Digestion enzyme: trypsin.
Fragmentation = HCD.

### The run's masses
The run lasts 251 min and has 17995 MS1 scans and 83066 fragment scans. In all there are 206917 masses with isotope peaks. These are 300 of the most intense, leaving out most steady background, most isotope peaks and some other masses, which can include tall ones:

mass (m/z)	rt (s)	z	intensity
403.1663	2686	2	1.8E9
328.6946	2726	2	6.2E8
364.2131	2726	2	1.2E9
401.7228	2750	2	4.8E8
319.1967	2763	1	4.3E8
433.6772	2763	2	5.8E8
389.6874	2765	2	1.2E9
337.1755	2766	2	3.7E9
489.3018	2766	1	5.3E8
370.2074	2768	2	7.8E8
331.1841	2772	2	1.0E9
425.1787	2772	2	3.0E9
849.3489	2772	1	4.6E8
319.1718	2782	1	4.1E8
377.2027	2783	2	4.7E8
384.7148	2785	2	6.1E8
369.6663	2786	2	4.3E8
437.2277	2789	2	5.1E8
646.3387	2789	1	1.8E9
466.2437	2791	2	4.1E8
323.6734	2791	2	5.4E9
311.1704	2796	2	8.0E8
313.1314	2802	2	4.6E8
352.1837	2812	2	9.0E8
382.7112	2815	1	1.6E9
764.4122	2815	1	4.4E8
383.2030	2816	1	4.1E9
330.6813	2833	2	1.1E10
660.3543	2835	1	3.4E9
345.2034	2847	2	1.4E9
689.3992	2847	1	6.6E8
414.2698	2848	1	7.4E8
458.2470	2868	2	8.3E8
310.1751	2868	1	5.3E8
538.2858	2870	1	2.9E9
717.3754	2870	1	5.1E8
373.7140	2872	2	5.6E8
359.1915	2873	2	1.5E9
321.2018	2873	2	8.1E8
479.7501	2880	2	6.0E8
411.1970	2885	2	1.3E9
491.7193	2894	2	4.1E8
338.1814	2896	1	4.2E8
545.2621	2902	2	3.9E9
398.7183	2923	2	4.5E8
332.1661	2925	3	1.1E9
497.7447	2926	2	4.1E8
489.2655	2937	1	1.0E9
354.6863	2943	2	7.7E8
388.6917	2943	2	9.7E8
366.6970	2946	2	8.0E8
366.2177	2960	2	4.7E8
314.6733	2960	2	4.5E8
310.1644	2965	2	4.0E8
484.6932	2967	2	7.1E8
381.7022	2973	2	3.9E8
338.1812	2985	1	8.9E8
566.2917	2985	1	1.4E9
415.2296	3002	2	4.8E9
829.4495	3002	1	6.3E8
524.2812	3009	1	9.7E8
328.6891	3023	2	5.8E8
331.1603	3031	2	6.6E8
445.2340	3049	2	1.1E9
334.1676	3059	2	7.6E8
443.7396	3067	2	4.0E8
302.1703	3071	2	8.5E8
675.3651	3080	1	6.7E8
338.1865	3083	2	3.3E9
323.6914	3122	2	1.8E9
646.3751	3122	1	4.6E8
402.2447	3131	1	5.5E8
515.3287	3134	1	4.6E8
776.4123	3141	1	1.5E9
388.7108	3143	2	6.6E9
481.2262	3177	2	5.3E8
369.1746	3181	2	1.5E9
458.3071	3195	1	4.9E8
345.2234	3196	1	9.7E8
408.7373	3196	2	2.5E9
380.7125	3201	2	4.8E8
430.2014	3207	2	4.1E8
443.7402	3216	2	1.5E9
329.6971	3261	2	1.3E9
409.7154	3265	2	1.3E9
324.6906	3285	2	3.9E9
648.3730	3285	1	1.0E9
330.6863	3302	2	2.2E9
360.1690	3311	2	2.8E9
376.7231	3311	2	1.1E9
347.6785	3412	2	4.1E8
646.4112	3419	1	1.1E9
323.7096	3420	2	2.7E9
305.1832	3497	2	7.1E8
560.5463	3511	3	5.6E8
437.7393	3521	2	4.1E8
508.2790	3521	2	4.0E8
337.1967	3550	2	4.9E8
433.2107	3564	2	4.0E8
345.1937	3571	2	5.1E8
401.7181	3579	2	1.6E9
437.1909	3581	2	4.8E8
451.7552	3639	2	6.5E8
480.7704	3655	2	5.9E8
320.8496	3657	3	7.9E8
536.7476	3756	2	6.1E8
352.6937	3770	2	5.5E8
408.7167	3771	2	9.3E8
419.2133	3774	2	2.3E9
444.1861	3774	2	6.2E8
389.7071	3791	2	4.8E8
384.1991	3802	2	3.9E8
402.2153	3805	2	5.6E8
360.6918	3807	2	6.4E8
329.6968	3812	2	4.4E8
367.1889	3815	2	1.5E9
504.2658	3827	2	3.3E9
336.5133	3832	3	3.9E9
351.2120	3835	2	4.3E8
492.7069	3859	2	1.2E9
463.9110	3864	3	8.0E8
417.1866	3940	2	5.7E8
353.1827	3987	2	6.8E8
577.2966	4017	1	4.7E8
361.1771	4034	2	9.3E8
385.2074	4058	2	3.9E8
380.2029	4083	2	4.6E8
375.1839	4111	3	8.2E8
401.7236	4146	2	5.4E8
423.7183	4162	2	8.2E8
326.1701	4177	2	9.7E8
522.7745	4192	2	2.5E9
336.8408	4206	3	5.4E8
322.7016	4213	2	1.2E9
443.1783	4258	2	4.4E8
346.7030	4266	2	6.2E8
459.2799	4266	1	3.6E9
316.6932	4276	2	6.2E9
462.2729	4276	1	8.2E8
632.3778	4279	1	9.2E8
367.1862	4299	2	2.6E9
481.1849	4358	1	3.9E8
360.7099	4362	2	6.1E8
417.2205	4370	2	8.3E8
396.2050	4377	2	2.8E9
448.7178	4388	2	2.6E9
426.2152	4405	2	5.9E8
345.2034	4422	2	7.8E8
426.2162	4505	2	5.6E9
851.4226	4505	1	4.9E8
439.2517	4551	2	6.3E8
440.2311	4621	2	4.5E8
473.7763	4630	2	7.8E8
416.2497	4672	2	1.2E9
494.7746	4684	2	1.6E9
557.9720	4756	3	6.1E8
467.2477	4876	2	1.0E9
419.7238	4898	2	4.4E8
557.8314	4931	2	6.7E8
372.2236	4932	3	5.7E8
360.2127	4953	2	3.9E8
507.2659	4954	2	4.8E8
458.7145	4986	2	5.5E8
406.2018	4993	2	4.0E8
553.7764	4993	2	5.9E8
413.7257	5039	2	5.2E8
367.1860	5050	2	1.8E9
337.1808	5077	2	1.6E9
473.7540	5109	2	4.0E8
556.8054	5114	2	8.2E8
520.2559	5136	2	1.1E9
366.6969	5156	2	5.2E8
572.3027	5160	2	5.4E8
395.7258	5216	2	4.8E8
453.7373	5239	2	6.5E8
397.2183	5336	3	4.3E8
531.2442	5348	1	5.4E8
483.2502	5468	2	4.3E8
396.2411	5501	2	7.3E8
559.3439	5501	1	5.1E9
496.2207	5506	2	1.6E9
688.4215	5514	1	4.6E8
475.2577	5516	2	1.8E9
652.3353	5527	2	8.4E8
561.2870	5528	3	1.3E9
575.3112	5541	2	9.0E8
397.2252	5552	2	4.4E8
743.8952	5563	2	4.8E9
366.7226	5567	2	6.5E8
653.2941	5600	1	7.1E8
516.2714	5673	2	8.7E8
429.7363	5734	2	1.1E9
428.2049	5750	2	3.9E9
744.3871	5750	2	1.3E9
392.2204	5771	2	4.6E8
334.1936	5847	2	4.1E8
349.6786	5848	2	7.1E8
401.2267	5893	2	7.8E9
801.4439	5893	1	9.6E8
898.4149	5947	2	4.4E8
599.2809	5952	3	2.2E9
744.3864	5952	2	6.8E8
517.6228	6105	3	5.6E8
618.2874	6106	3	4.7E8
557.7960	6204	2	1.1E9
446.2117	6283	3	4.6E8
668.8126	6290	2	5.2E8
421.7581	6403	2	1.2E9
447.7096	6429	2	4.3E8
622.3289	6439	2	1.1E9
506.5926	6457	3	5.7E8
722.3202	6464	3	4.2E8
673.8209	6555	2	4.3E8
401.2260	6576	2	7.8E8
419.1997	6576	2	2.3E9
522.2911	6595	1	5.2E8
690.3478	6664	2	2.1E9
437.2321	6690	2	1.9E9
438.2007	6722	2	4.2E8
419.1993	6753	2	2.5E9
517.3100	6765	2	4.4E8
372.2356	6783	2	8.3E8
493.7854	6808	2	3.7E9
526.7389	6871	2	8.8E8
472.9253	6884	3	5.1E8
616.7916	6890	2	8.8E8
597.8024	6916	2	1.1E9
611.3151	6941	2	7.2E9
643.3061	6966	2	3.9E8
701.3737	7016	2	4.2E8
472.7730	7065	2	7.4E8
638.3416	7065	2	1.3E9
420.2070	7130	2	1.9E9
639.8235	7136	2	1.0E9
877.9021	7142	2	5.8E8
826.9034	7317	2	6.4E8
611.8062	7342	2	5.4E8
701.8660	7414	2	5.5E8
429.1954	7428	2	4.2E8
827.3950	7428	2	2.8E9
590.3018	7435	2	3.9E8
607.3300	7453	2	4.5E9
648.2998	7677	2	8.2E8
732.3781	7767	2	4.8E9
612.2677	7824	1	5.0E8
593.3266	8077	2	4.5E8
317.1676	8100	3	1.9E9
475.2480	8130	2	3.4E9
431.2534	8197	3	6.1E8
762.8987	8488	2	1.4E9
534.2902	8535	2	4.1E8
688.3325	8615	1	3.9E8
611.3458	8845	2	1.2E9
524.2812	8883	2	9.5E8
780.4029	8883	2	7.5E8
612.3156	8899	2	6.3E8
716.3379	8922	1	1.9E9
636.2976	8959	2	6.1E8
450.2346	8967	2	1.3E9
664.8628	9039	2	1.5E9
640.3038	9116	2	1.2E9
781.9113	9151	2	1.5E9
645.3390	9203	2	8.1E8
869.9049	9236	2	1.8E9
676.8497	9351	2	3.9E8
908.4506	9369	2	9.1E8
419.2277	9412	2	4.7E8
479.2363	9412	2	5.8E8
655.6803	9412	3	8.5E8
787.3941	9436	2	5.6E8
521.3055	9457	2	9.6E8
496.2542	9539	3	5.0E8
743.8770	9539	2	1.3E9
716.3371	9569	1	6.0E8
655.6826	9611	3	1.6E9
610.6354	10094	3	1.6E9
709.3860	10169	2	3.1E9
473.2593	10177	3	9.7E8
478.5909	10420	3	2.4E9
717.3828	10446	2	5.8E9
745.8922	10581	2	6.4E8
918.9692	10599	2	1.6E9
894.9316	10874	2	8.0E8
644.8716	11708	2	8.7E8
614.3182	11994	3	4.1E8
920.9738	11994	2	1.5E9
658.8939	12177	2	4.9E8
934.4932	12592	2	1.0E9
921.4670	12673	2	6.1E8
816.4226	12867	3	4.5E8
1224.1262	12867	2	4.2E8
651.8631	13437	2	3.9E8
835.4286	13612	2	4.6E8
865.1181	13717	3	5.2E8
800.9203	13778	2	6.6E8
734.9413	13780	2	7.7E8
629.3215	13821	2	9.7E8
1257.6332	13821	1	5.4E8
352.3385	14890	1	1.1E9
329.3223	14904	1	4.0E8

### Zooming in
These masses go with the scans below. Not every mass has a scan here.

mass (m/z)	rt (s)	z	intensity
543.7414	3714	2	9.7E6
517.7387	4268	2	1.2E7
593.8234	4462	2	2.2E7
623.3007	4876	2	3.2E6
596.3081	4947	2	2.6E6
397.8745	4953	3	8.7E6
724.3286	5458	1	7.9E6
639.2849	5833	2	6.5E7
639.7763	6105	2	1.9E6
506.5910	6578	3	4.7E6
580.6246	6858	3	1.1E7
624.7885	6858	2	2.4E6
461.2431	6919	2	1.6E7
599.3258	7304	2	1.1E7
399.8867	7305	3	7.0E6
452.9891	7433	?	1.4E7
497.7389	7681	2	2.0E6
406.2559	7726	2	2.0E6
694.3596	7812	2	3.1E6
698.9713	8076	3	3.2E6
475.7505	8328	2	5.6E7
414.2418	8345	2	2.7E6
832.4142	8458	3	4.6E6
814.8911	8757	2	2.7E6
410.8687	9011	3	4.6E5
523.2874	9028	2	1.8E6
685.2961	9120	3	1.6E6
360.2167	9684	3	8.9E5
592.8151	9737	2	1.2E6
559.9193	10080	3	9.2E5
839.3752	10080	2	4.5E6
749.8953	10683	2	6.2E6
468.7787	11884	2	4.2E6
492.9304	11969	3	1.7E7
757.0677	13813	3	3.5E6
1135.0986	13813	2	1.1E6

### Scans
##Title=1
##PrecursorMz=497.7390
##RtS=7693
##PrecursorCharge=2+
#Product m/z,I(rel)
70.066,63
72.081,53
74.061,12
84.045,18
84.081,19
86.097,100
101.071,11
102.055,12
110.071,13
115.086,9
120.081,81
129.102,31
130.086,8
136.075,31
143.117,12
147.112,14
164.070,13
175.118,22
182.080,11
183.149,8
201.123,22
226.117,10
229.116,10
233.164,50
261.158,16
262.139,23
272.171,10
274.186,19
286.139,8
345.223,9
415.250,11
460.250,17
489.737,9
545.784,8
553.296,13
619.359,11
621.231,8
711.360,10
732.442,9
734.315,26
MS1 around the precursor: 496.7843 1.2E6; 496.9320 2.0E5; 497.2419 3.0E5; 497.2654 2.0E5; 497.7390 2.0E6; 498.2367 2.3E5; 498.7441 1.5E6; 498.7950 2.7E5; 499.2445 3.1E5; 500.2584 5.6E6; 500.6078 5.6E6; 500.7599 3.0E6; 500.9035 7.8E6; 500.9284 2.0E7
Sequences that fit: {"FLLDEN(deam)DK": "likely"}
Peak identities:
y1 147.11
y2 262.14
y5 621.23
y6 734.32
b2 261.16
y1-H2O 129.10
y1-NH3 130.09
a2 233.16
imm. E-H2O 84.05
imm. K-NH3 84.08
imm. L/I 86.10
imm. E 102.06
imm. F 120.08

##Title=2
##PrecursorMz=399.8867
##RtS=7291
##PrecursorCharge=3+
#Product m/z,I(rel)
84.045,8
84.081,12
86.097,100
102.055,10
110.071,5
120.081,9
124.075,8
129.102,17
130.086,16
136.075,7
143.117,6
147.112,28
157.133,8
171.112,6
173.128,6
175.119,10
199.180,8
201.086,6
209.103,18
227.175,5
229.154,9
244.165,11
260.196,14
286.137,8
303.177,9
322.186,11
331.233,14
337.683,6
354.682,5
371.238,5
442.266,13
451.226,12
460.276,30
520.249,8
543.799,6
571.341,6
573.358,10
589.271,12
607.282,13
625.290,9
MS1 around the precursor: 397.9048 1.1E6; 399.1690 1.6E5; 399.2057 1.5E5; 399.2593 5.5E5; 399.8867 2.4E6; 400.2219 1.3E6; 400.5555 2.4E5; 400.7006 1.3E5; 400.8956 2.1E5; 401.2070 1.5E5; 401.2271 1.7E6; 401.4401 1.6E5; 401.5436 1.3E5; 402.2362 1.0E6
Sequences that fit: {"AHLESSLEALK": "confident"}
Peak identities:
y1 147.11
y2 260.20
y3 331.23
y4 460.28
y5 573.36
b2 209.10
b3 322.19
b4 451.23
b6 625.29
y1-H2O 129.10
y1-NH3 130.09
y4-H2O 442.27
b5-H2O 520.25
b6-H2O 607.28
int EA 201.09
imm. E-H2O 84.05
imm. K-NH3 84.08
imm. L/I 86.10
imm. E 102.06
imm. H 110.07

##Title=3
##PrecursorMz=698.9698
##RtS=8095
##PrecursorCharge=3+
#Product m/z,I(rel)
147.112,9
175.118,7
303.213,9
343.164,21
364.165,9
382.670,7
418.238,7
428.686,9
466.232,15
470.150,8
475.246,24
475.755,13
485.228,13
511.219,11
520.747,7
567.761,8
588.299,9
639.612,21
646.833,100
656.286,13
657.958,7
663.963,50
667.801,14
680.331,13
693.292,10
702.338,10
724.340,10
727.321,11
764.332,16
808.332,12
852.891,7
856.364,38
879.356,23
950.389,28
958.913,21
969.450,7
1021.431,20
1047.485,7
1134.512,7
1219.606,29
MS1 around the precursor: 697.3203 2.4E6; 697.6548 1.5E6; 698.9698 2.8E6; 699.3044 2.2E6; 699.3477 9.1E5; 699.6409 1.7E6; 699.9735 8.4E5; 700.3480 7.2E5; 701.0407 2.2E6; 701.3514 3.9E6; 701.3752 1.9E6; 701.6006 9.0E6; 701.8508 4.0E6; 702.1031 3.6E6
Sequences that fit: {"(ac)-M(ox)DSQQLADLAAEAC(cam)DDRK": "probable"}
Peak identities:
y1 147.11
y2 303.21
y3 418.24
y5 693.29
y6 764.33
y6^2 382.67
y12^2 667.80
y13^2 724.34

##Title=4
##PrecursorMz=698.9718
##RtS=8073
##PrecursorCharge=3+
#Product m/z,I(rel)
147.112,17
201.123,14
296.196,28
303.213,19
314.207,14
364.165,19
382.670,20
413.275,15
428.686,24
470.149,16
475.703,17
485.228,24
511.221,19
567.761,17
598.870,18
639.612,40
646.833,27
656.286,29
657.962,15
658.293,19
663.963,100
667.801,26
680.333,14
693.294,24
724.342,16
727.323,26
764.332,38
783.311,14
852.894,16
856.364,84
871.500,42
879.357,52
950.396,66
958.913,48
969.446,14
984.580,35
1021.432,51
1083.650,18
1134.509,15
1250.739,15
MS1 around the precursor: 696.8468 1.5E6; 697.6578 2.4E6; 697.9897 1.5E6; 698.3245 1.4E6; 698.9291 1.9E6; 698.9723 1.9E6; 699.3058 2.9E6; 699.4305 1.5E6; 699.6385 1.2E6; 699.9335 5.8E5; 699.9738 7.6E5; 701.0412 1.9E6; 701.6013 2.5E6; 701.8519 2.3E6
The same precursor as scan 3 and at about the same time. Recurring here: that scan's y1, y2, y5, y6, y6^2, y12^2 and y13^2.
Sequences that fit: {"(ac)-M(ox)DSQQLADLAAEAC(cam)DDRK": "probable"}
Peak identities:
y1 147.11
y2 303.21
y5 693.29
y6 764.33
y6^2 382.67
y12^2 667.80
y13^2 724.34
Further peaks fit a co-eluting peptide: VTIVLGTRPEAIK/2 at m/z 698.93, with b2 201.12, b3 314.21, b4 413.28, y8 871.50, y9 984.58, y10 1083.65, b12 1250.74

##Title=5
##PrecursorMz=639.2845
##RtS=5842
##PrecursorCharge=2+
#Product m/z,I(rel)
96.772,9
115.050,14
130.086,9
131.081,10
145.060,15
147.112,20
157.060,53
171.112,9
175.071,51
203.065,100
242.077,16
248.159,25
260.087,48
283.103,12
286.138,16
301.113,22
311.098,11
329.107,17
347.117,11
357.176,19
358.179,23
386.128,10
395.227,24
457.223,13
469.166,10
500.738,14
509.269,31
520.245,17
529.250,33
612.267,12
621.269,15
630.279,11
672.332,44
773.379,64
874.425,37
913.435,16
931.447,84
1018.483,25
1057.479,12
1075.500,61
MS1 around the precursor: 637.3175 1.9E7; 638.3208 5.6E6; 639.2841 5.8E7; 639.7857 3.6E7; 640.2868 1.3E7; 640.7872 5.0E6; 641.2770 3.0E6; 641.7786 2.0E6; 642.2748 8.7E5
Sequences that fit: {"SDGSGTTYNFTK": "confident"}
Peak identities:
y1 147.11
y2 248.16
y3 395.23
y4 509.27
y5 672.33
y6 773.38
y7 874.43
y8 931.45
y9 1018.48
y10 1075.50
b2 203.07
b3 260.09
b4 347.12
y1-NH3 130.09
y8-H2O 913.44
y8-H2O^2 457.22
y9-H2O^2 500.74
y10-H2O^2 529.25
b3-H2O 242.08
b4-H2O 329.11
b5-H2O 386.13
a2 175.07
precursor-H2O^2 630.28
int GS 145.06

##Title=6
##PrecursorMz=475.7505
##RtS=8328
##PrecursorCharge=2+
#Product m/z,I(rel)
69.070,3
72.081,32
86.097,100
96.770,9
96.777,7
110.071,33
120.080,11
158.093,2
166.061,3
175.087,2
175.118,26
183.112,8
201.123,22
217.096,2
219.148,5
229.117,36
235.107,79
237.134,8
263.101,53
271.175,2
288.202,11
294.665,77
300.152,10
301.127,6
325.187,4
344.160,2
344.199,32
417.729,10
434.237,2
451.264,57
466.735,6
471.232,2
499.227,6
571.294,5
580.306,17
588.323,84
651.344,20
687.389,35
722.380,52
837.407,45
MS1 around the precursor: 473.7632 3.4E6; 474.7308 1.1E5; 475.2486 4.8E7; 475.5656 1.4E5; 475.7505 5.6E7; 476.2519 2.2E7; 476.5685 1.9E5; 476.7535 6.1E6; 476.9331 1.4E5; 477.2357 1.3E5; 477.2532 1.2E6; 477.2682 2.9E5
Sequences that fit: {"VEAAEYIR": "confident"}
Peak identities:
y1 175.12
y2 288.20
y3 451.26
y4 580.31
y5 651.34
y6 722.38
b2 229.12
b3 300.15
y1-NH3 158.09
y2-NH3 271.18
y3-NH3 434.24
a2 201.12
imm. V 72.08
imm. L/I 86.10

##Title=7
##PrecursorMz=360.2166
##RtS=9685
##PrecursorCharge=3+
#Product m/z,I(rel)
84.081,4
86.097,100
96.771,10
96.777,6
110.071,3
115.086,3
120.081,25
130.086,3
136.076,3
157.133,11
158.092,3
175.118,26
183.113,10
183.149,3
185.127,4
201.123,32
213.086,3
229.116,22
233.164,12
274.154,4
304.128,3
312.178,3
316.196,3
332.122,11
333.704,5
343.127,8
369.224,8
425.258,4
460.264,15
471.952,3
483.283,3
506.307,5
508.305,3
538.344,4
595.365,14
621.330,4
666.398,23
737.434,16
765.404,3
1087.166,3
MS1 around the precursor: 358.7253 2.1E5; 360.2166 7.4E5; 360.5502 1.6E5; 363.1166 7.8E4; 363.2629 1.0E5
Sequences that fit: {"LDLAAGLLHR": "confident"}
Peak identities:
y1 175.12
y2 312.18
y3 425.26
y4 538.34
y5 595.37
y6 666.40
y6^2 333.70
y7 737.43
y7^2 369.22
y9^2 483.28
b2 229.12
y1-NH3 158.09
a2 201.12
int LA-CO 157.13
int LA 185.13
imm. L/I 86.10
imm. H 110.07

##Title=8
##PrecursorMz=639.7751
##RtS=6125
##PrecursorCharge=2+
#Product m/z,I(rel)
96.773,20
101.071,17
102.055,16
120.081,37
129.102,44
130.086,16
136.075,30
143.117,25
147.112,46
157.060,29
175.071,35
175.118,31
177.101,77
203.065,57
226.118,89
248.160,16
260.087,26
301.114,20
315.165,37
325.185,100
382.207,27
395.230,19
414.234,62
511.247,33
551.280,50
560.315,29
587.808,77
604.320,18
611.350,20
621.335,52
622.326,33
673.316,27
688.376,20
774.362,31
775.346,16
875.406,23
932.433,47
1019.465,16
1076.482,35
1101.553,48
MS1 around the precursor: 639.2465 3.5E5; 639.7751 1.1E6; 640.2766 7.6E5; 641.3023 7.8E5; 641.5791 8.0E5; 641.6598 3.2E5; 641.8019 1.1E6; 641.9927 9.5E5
Relative to scan 5, the neutral mass is about 0.98 Da heavier. Recurring here: that scan's b2, b3, y1, y2 and y3. Shifted by that mass: that scan's y5 to 673.32, y6 to 774.36, y7 to 875.41, y8 to 932.43, y9 to 1019.47.
Sequences that fit: {"SDGSGTTYN(deam)FTK": "probable"}
Peak identities:
y1 147.11
y2 248.16
y3 395.23
y5 673.32
y6 774.36
y7 875.41
y8 932.43
y9 1019.47
y10 1076.48
b2 203.07
b3 260.09
y1-H2O 129.10
y1-NH3 130.09
a2 175.07
imm. F 120.08
imm. Y 136.08

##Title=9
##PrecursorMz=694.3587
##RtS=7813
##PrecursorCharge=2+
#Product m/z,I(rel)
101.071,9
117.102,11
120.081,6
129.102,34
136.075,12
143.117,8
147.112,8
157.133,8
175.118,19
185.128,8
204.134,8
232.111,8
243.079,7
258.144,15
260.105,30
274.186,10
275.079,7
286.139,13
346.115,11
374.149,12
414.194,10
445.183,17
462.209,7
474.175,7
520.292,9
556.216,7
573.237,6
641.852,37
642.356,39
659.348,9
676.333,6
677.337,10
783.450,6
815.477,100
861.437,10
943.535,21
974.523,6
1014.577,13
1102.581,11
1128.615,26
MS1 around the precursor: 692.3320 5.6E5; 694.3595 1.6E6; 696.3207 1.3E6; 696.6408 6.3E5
Sequences that fit: {"VC(cam)NAQPVVLMTR": "confident"}
Peak identities:
y1 175.12
y4 520.29
y7 815.48
y8 943.54
y9 1014.58
y10 1128.62
b2 260.11
b3 374.15
b4 445.18
b5 573.24
b5-NH3 556.22
a2 232.11
int C(cam)N 275.08
int C(cam)NA 346.12
int C(cam)NAQ 474.18
imm. Q 101.07

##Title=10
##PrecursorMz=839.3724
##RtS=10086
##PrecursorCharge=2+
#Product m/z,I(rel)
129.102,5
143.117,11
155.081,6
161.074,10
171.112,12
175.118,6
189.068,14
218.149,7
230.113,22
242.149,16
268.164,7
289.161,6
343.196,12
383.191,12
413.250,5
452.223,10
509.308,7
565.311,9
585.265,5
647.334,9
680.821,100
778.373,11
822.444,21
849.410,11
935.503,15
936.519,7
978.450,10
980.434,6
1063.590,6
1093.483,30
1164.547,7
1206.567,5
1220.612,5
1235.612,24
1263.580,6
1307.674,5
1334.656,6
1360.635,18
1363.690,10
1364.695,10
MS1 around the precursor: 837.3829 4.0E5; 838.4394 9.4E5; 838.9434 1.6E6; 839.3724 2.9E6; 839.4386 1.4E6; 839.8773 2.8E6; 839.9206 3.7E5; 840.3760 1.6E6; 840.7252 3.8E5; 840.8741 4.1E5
Sequences that fit: {"GMEPGIDEAM(ox)T(fo)AAAAAK": "probable"}
Peak identities:
y2 218.15
y8 778.37
y9 849.41
y10 978.45
y11 1093.48
y12 1206.57
y13 1263.58
y14 1360.64
y14^2 680.82
b2 189.07
b6 585.27
y1-H2O 129.10
y4-NH3 343.20
a2 161.07
int GI-CO 143.12
int PG 155.08
int GI 171.11
int PGI 268.16
int PGID 383.19

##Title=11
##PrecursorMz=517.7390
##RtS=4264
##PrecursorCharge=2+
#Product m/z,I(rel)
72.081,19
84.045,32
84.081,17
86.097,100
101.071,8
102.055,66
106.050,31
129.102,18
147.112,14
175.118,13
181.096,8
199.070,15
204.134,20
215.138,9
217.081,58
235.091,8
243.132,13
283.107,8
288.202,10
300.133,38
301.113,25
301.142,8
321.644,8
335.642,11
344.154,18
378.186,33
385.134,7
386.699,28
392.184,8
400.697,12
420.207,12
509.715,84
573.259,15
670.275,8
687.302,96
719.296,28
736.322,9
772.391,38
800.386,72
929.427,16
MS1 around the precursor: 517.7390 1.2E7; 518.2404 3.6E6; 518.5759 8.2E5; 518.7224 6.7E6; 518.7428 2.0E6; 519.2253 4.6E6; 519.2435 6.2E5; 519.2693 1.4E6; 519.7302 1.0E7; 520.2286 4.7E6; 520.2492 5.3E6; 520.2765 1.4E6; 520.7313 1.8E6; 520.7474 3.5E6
Sequences that fit: {"SDRDVNLES": "confident"}
Peak identities:
y1 106.05
y2 235.09
b5 573.26
b6 687.30
b6^2 344.15
b7 800.39
b7^2 400.70
b8 929.43
y2-H2O 217.08
b6-NH3 670.28
b6-NH3^2 335.64
b7-NH3^2 392.18
a7 772.39
int LE-CO 215.14
int LE 243.13
imm. V 72.08
imm. E-H2O 84.05
imm. L/I 86.10
imm. E 102.06

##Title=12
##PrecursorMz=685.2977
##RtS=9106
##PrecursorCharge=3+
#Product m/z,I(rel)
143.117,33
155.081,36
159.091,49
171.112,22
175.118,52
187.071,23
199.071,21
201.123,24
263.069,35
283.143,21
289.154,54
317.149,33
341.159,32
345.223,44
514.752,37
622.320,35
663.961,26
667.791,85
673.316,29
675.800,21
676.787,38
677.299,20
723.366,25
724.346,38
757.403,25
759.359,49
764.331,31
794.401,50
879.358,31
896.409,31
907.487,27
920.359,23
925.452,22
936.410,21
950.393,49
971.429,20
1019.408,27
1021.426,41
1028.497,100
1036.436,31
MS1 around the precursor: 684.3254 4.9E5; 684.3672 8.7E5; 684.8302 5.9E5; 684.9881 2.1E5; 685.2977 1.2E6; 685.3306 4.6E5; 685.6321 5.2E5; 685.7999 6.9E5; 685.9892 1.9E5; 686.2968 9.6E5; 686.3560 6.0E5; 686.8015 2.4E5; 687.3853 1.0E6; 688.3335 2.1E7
Sequences that fit: {"M(ox)DSQQ(deam)LADLAAEAC(cam)DDRK": "unlikely", "M(ox)DSQ(deam)QLADLAAEAC(cam)DDRK": "unlikely"}
Too few site-determining ions to place the modification firmly.
Peak identities (top candidate):
y6 764.33
y12^2 667.79
y13^2 724.35
y16^2 896.41
b2 263.07
b2-CH4SO 199.07
precursor-CH4SO^3 663.96

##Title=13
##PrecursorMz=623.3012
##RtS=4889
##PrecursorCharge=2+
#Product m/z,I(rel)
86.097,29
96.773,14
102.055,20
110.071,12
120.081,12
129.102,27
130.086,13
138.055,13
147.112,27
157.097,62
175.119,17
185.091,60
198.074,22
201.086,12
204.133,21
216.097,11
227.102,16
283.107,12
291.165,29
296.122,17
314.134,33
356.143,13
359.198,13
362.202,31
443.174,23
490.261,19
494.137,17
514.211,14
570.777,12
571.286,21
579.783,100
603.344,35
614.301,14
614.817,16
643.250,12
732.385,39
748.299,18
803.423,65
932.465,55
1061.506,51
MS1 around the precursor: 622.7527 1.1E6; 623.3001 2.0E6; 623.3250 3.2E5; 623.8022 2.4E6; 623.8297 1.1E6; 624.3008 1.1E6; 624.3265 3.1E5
Sequences that fit: {"SPEEAELQASGK": "confident"}
Peak identities:
y1 147.11
y2 204.13
y3 291.17
y4 362.20
y5 490.26
y6 603.34
y7 732.39
y8 803.42
y9 932.47
y10 1061.51
y11^2 579.78
b2 185.09
b3 314.13
b4 443.17
b5 514.21
b6 643.25
y1-H2O 129.10
y1-NH3 130.09
y11-H2O^2 570.78
b3-H2O 296.12
a2 157.10
int EA 201.09
int ASG 216.10
int PE 227.10
int PEE 356.14
imm. L/I 86.10
imm. E 102.06

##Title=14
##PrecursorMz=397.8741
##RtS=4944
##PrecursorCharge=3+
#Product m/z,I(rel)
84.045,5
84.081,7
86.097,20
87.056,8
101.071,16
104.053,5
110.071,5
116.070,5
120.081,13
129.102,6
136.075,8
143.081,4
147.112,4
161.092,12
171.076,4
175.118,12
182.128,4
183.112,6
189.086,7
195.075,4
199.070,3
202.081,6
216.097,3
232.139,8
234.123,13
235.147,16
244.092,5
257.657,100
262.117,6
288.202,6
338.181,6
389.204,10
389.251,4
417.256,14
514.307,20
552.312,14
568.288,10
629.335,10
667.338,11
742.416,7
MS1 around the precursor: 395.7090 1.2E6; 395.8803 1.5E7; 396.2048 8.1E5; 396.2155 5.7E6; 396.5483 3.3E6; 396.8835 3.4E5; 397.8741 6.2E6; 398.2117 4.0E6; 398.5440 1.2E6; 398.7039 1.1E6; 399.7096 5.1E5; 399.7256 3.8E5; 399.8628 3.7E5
Sequences that fit: {"TSNFIDPK(cam)GR": "probable"}
Peak identities:
y1 175.12
y2 232.14
y3 417.26
y4 514.31
y4^2 257.66
y5 629.34
y6 742.42
b2 189.09
b2-H2O 171.08
a2 161.09
int SN 202.08
int NF-CO 234.12
int NF 262.12
imm. L/I 86.10
imm. N 87.06
imm. F 120.08

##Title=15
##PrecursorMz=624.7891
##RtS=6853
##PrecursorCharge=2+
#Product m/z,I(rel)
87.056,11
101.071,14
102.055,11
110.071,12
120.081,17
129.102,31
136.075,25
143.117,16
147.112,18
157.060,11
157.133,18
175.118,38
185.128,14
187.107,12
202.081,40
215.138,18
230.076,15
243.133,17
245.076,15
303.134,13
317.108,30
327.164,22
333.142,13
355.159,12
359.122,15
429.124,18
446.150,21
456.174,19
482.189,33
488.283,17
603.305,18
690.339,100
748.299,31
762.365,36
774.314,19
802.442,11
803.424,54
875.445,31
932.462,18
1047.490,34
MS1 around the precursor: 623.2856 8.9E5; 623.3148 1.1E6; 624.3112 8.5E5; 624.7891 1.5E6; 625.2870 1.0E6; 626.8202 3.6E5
Sequences that fit: {"SNDEISDAIER": "confident"}
Peak identities:
y1 175.12
y4 488.28
y5 603.31
y6 690.34
y7 803.42
y8 932.46
y9 1047.49
b2 202.08
b3 317.11
b4 446.15
b4-NH3 429.12
int AI-CO 157.13
int AI 185.13
int EI-CO 215.14
int ND 230.08
int EI 243.13
int DE 245.08
imm. N 87.06
imm. E 102.06

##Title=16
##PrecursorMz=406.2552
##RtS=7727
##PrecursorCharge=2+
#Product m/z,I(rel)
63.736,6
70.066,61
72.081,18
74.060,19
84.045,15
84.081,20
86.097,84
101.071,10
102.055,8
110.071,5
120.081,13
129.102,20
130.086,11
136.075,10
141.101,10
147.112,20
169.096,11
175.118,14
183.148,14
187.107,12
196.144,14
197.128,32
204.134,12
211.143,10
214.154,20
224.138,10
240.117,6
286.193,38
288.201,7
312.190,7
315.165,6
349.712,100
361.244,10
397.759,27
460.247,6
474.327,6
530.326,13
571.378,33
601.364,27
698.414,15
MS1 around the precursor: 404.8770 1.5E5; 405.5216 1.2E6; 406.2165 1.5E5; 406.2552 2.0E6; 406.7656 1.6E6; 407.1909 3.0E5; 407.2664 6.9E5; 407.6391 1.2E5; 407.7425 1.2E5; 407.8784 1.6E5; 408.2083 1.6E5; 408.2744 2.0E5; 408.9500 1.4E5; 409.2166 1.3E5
Sequences that fit: {"LPAELIR": "confident"}
Peak identities:
y1 175.12
y2 288.20
y4 530.33
y5 601.36
y6 698.41
y6^2 349.71
b2 211.14
a2 183.15
int PA-CO 141.10
int PA 169.10
imm. P 70.07
imm. E-H2O 84.05
imm. L/I 86.10
imm. E 102.06

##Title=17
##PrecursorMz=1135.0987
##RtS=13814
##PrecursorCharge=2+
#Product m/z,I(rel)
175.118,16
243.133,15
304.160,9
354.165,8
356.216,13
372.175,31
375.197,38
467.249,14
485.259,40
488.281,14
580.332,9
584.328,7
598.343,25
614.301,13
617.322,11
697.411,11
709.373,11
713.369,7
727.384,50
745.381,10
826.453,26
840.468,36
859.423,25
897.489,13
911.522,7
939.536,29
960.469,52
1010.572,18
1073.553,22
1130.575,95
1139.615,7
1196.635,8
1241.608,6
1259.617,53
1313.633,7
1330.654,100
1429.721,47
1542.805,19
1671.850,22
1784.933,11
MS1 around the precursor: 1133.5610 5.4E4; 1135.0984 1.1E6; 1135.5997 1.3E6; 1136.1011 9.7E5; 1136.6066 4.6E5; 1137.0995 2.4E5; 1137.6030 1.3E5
Sequences that fit: not identified

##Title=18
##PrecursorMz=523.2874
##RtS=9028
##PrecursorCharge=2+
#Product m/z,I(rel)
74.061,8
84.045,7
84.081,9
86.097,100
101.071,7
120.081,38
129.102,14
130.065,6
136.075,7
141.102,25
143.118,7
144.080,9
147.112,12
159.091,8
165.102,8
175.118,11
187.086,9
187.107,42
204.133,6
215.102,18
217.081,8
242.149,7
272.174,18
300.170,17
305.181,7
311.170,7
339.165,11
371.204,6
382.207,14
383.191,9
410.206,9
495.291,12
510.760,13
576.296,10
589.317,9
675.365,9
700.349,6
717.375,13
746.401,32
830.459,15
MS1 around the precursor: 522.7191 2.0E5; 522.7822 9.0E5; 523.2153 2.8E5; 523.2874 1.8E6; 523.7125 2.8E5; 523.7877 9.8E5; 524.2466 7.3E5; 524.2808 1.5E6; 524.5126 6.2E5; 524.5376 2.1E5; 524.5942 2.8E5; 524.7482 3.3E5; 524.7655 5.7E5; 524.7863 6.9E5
Sequences that fit: {"LWAVGDVTGK": "confident"}
Peak identities:
y1 147.11
y2 204.13
y3 305.18
y6 576.30
y7 675.37
y8 746.40
b2 300.17
b3 371.20
y1-H2O 129.10
y2-NH3 187.11
a2 272.17
int DV 215.10
imm. T 74.06
imm. K-NH3 84.08
imm. L/I 86.10
imm. W 159.09

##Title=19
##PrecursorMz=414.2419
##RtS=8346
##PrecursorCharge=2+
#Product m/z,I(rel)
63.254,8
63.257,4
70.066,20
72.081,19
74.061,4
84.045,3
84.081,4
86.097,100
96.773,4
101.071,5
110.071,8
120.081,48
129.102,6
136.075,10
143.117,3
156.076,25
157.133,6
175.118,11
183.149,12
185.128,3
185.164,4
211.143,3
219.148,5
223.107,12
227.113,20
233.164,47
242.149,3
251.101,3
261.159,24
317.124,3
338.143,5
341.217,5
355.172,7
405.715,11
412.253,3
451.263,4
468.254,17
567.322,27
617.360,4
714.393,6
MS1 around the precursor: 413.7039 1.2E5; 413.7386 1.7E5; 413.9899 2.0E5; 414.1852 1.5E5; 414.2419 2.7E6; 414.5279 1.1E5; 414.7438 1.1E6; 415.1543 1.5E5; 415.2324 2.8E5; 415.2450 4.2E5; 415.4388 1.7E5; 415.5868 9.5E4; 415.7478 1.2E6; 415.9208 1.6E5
Sequences that fit: {"LFVLQAH": "confident"}
Peak identities:
y1 156.08
y2 227.11
y3 355.17
y4 468.25
y5 567.32
y6 714.39
b2 261.16
y3-NH3 338.14
a2 233.16
int LQ 242.15
int VLQ 341.22
int VLQA 412.25
imm. V 72.08
imm. Q-NH3 84.05
imm. L/I 86.10
imm. Q 101.07
imm. H 110.07
imm. F 120.08

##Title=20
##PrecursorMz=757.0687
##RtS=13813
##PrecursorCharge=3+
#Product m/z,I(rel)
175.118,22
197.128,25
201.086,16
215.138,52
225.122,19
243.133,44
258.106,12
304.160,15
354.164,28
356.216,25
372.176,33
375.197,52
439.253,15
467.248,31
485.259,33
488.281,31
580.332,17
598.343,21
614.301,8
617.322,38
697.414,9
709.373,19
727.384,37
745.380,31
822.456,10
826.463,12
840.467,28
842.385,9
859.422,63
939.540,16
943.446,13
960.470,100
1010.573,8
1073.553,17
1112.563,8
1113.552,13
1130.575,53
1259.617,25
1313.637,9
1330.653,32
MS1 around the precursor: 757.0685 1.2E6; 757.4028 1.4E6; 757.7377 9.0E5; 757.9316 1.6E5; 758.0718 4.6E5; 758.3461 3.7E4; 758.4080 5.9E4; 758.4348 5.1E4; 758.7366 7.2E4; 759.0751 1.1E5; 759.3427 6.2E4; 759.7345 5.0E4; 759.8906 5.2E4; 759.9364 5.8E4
Sequences that fit: unassigned

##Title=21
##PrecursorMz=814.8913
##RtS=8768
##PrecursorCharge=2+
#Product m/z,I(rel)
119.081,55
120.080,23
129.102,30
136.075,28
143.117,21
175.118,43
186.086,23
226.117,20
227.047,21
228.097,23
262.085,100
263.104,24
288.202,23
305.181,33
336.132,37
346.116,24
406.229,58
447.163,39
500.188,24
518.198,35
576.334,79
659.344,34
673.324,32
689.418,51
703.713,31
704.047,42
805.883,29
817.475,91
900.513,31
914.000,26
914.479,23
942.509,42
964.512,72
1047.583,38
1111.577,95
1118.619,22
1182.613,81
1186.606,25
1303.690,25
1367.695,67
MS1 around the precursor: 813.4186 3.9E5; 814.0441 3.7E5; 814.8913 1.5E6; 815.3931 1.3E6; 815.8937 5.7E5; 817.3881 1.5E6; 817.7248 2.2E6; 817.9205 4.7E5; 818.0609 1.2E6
Sequences that fit: {"TC(cam)GQAYMGAIGLTGTK": "confident"}
Peak identities:
y3 305.18
y4 406.23
y6 576.33
y7 689.42
y9 817.48
y11 1111.58
y12 1182.61
y14 1367.70
b2 262.09
b4 447.16
b5 518.20
y1-H2O 129.10
b5-H2O 500.19
precursor-H2O^2 805.88
int GQ 186.09
int C(cam)GQ 346.12
imm. Y 136.08

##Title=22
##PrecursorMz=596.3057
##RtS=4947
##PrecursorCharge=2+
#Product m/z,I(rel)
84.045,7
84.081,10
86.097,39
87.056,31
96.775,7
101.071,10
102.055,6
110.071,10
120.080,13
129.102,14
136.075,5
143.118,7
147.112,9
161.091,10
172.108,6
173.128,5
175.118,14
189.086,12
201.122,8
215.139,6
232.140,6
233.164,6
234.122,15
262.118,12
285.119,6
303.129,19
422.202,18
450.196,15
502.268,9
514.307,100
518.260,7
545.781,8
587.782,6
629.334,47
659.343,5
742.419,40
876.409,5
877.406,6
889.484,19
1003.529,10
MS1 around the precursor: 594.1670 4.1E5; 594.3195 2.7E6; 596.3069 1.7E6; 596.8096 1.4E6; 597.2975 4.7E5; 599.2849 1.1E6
The same neutral mass as scan 14, in a different charge state and at about the same time. The peaks in common include that scan's b2, y1, y2, y4, y5 and y6.
Sequences that fit: {"TSNFIDPK(cam)GR": "likely"}
Peak identities:
y1 175.12
y2 232.14
y4 514.31
y5 629.33
y6 742.42
y7 889.48
y8 1003.53
y8^2 502.27
y9^2 545.78
b2 189.09
b3 303.13
b4 450.20
b3-H2O 285.12
a2 161.09
a4 422.20
int NF-CO 234.12
int NF 262.12
imm. L/I 86.10
imm. N 87.06
imm. F 120.08

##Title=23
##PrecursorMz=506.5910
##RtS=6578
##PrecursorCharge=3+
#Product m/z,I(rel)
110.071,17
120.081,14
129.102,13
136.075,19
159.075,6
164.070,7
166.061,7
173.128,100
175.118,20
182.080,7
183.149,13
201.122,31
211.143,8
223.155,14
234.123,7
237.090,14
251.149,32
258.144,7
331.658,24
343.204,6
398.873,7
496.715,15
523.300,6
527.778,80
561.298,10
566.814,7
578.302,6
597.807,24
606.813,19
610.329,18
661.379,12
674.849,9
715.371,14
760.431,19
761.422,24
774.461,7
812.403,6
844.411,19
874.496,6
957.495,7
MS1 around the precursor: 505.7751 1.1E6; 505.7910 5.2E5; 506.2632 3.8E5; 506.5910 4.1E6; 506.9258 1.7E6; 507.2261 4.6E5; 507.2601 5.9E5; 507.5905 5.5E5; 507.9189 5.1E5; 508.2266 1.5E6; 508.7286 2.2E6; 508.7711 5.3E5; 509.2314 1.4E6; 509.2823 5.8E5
Sequences that fit: {"SGC(cam)VRIPWTESPK at M+1": "likely"}
Peak identities:
y5 561.30
y7 844.41
y8 957.50
y12^2 715.37
y1-H2O 129.10

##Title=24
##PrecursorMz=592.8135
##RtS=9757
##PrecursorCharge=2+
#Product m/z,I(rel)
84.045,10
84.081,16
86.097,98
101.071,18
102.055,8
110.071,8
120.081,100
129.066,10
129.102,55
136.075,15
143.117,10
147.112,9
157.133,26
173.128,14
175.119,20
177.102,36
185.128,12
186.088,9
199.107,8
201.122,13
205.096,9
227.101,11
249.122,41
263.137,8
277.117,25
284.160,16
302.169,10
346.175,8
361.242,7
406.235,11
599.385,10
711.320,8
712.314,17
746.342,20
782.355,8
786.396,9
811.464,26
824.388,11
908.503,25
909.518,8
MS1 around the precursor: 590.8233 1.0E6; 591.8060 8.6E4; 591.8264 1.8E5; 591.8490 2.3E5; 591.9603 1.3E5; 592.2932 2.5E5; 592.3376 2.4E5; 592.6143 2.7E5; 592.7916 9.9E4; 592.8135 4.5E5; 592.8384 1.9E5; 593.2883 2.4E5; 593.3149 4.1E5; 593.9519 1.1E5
Sequences that fit: {"FEAEAYILTK": "probable"}
Peak identities:
y1 147.11
y3 361.24
y8 908.50
b2 277.12
y1-H2O 129.10
a2 249.12
imm. E-H2O 84.05
imm. K-NH3 84.08
imm. L/I 86.10
imm. E 102.06
imm. F 120.08
imm. Y 136.08

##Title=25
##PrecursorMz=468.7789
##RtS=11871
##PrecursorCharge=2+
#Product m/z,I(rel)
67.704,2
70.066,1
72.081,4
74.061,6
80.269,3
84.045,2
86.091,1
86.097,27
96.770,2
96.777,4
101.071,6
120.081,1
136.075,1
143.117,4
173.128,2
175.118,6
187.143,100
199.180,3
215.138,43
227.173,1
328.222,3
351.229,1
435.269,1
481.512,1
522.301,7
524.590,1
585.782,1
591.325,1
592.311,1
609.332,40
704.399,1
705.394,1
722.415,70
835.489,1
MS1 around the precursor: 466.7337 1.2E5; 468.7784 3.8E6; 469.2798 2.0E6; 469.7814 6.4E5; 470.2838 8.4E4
Sequences that fit: {"TLLSSFLR": "probable"}
Peak identities:
y1 175.12
y3 435.27
y4 522.30
y5 609.33
y6 722.42
b2 215.14
b3 328.22
y5-H2O 591.33
y5-NH3 592.31
y6-H2O 704.40
y6-NH3 705.39
a1 74.06
a2 187.14
int LL-CO 199.18
int LL 227.17
imm. L/I 86.10
imm. F 120.08

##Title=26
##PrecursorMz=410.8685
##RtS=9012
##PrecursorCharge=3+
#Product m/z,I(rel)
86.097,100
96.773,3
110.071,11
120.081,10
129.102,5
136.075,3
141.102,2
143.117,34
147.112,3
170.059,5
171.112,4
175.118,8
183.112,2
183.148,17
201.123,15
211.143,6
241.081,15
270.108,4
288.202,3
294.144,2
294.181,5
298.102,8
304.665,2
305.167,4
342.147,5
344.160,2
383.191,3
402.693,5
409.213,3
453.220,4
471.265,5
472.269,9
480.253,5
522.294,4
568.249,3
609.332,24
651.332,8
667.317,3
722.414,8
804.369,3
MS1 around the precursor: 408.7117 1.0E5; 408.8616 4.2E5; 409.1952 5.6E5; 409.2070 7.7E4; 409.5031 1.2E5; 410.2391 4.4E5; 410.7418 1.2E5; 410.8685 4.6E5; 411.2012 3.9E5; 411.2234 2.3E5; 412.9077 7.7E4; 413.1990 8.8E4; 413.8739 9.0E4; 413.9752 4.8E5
Sequences that fit: {"DLPTHVDFMR": "confident"}
Peak identities:
y1 175.12
y3 453.22
y4 568.25
y5 667.32
y6 804.37
y6^2 402.69
b4-H2O 409.21
a2 201.12
int LP-CO 183.15
int LP 211.14
imm. L/I 86.10
imm. H 110.07
imm. F 120.08

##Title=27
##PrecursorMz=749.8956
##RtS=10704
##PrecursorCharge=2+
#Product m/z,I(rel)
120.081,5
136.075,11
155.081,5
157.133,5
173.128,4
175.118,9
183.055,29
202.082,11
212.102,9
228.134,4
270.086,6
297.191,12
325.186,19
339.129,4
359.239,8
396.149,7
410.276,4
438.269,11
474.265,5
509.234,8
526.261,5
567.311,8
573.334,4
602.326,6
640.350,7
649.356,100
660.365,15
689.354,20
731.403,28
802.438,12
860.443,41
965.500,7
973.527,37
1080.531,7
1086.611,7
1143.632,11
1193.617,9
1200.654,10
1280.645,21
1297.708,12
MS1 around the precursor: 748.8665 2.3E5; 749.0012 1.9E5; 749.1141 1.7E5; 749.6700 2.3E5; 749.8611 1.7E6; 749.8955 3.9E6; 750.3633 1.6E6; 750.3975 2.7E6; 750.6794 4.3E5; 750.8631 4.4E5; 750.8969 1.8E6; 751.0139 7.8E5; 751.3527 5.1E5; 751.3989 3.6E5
Sequences that fit: {"APDQLLEQKQAEK at M+1": "possible"}
Peak identities:
y6 731.40
y7 860.44
y8 973.53
y9 1086.61
b10-H2O^2 567.31

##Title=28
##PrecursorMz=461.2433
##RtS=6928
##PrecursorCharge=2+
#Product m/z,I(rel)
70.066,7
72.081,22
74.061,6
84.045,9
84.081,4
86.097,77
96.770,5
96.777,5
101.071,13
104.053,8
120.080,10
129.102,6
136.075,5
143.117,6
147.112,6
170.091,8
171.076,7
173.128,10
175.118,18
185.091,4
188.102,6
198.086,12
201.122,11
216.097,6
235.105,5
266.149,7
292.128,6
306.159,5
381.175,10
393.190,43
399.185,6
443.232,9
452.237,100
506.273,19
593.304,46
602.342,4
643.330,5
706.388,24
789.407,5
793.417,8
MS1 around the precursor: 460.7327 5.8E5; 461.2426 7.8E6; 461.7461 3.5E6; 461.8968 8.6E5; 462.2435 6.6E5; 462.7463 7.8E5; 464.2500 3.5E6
Sequences that fit: {"QSLSISMR": "confident"}
Peak identities:
y1 175.12
y2 306.16
y3 393.19
y4 506.27
y5 593.30
y6 706.39
y7 793.42
b2 216.10
b2-H2O 198.09
b4-NH3 399.19
a1 101.07
a2 188.10
precursor-H2O^2 452.24
int SL-CO 173.13
int SL 201.12
imm. Q-NH3 84.05
imm. L/I 86.10
imm. M 104.05

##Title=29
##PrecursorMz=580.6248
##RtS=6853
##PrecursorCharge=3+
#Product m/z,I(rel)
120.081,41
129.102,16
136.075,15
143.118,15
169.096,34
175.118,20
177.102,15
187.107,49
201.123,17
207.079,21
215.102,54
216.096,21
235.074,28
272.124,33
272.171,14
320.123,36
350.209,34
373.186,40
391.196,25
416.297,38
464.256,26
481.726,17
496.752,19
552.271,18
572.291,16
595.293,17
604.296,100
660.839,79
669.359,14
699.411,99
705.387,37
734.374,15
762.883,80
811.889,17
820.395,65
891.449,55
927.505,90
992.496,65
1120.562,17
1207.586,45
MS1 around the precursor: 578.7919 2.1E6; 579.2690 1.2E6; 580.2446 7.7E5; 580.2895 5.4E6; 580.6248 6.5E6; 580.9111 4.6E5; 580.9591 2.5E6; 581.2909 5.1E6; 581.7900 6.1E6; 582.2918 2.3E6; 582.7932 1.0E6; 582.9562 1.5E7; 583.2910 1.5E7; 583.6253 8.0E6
Sequences that fit: {"YMKEIIKGNNASDEK": "unlikely", "VMWTQVETGSAITWK at M+3": "unlikely", "VMWTQ(deam)VETGSAITWK at M+2": "unlikely"}
Peak identities (top candidate):
y9^2 481.73
y1-H2O 129.10
imm. Y 136.08

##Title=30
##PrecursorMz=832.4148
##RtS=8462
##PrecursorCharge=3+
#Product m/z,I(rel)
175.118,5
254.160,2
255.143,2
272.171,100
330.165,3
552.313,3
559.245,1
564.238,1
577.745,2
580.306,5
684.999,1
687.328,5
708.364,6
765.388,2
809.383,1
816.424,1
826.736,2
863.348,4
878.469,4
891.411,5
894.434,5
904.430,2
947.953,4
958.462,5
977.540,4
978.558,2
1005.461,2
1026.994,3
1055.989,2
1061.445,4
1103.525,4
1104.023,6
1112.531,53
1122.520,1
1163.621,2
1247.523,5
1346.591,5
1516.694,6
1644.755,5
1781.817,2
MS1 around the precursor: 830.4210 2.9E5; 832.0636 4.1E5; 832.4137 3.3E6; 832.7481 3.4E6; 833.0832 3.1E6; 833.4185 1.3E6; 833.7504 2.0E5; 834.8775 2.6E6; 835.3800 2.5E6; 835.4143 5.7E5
Sequences that fit: unidentified

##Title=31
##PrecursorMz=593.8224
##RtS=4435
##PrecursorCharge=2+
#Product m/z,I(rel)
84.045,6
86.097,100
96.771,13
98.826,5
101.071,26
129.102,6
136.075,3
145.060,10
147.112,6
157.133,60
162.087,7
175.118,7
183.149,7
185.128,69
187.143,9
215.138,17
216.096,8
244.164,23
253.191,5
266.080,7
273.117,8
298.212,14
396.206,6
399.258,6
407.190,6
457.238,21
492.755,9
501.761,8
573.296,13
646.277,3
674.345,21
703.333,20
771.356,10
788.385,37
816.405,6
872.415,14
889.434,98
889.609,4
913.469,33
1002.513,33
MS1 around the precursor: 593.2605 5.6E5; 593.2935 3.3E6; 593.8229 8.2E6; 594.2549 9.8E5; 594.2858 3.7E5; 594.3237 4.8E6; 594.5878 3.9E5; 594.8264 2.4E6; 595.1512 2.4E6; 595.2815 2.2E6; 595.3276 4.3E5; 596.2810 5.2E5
Sequences that fit: {"ALITNTNSQPK": "confident"}
Peak identities:
y1 147.11
y2 244.16
y5 573.30
y6 674.35
y7 788.39
y8 889.43
y9 1002.51
y9^2 501.76
b2 185.13
b3 298.21
b4 399.26
y1-H2O 129.10
y7-NH3 771.36
y8-NH3 872.42
y9-H2O^2 492.76
a2 157.13
int IT-CO 187.14
int IT 215.14
int TN 216.10
imm. Q-NH3 84.05
imm. L/I 86.10
imm. Q 101.07

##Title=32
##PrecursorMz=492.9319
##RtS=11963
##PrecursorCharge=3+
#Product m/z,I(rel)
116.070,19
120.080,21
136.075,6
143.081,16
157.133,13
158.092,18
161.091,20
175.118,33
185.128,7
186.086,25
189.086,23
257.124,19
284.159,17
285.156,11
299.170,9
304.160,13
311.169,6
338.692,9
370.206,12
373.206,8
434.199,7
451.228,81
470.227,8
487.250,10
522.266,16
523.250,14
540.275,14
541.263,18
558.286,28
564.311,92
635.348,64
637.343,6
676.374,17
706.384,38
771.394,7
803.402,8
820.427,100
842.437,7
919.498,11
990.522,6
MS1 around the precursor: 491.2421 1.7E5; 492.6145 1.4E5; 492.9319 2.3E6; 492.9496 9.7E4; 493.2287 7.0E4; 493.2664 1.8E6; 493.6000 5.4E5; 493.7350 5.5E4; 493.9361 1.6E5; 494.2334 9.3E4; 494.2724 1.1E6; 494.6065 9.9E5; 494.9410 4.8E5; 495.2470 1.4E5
Sequences that fit: {"STLANAVNAALFQ(deam)R": "confident"}
Peak identities:
y1 175.12
y2 304.16
y3 451.23
y4 564.31
y5 635.35
y6 706.38
y7 820.43
y8 919.50
b2 189.09
b4 373.21
b5 487.25
b6 558.29
b8 771.39
b9 842.44
y1-NH3 158.09
y3-NH3 434.20
y7-NH3 803.40
b3-H2O 284.16
b5-NH3 470.23
b6-H2O 540.28
b6-NH3 541.26
a2 161.09
int AA 143.08
int LA-CO 157.13
int LA 185.13
int AN 186.09
int ANA 257.12
int NAV 285.16
int LAN 299.17
int LANA 370.21
imm. F 120.08

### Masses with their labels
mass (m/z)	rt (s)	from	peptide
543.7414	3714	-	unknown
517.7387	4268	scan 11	SDRDVNLES
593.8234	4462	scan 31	ALITNTNSQPK
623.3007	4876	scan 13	SPEEAELQASGK
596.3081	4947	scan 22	TSNFIDPK(cam)GR (uncertain)
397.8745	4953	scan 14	TSNFIDPK(cam)GR
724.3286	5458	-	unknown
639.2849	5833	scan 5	SDGSGTTYNFTK
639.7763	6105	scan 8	SDGSGTTYN(deam)FTK
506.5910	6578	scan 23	SGC(cam)VRIPWTESPK at M+1 (uncertain)
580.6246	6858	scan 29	YMKEIIKGNNASDEK (only a guess)
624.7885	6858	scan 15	SNDEISDAIER
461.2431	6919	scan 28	QSLSISMR
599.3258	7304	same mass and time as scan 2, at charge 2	AHLESSLEALK
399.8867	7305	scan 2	AHLESSLEALK
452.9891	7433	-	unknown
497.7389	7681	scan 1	FLLDEN(deam)DK (uncertain)
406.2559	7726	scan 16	LPAELIR
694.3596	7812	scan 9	VC(cam)NAQPVVLMTR
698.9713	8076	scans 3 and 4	(ac)-M(ox)DSQQLADLAAEAC(cam)DDRK
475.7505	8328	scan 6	VEAAEYIR
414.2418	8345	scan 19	LFVLQAH
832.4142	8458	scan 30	unknown
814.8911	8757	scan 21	TC(cam)GQAYMGAIGLTGTK
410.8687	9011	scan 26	DLPTHVDFMR
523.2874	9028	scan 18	LWAVGDVTGK
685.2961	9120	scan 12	M(ox)DSQQ(deam)LADLAAEAC(cam)DDRK (only a guess)
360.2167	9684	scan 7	LDLAAGLLHR
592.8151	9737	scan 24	FEAEAYILTK
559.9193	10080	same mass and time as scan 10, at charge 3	GMEPGIDEAM(ox)T(fo)AAAAAK
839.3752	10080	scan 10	GMEPGIDEAM(ox)T(fo)AAAAAK
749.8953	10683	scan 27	APDQLLEQKQAEK at M+1 (uncertain)
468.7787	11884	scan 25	TLLSSFLR
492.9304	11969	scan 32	STLANAVNAALFQ(deam)R
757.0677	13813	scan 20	unknown
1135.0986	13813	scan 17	unknown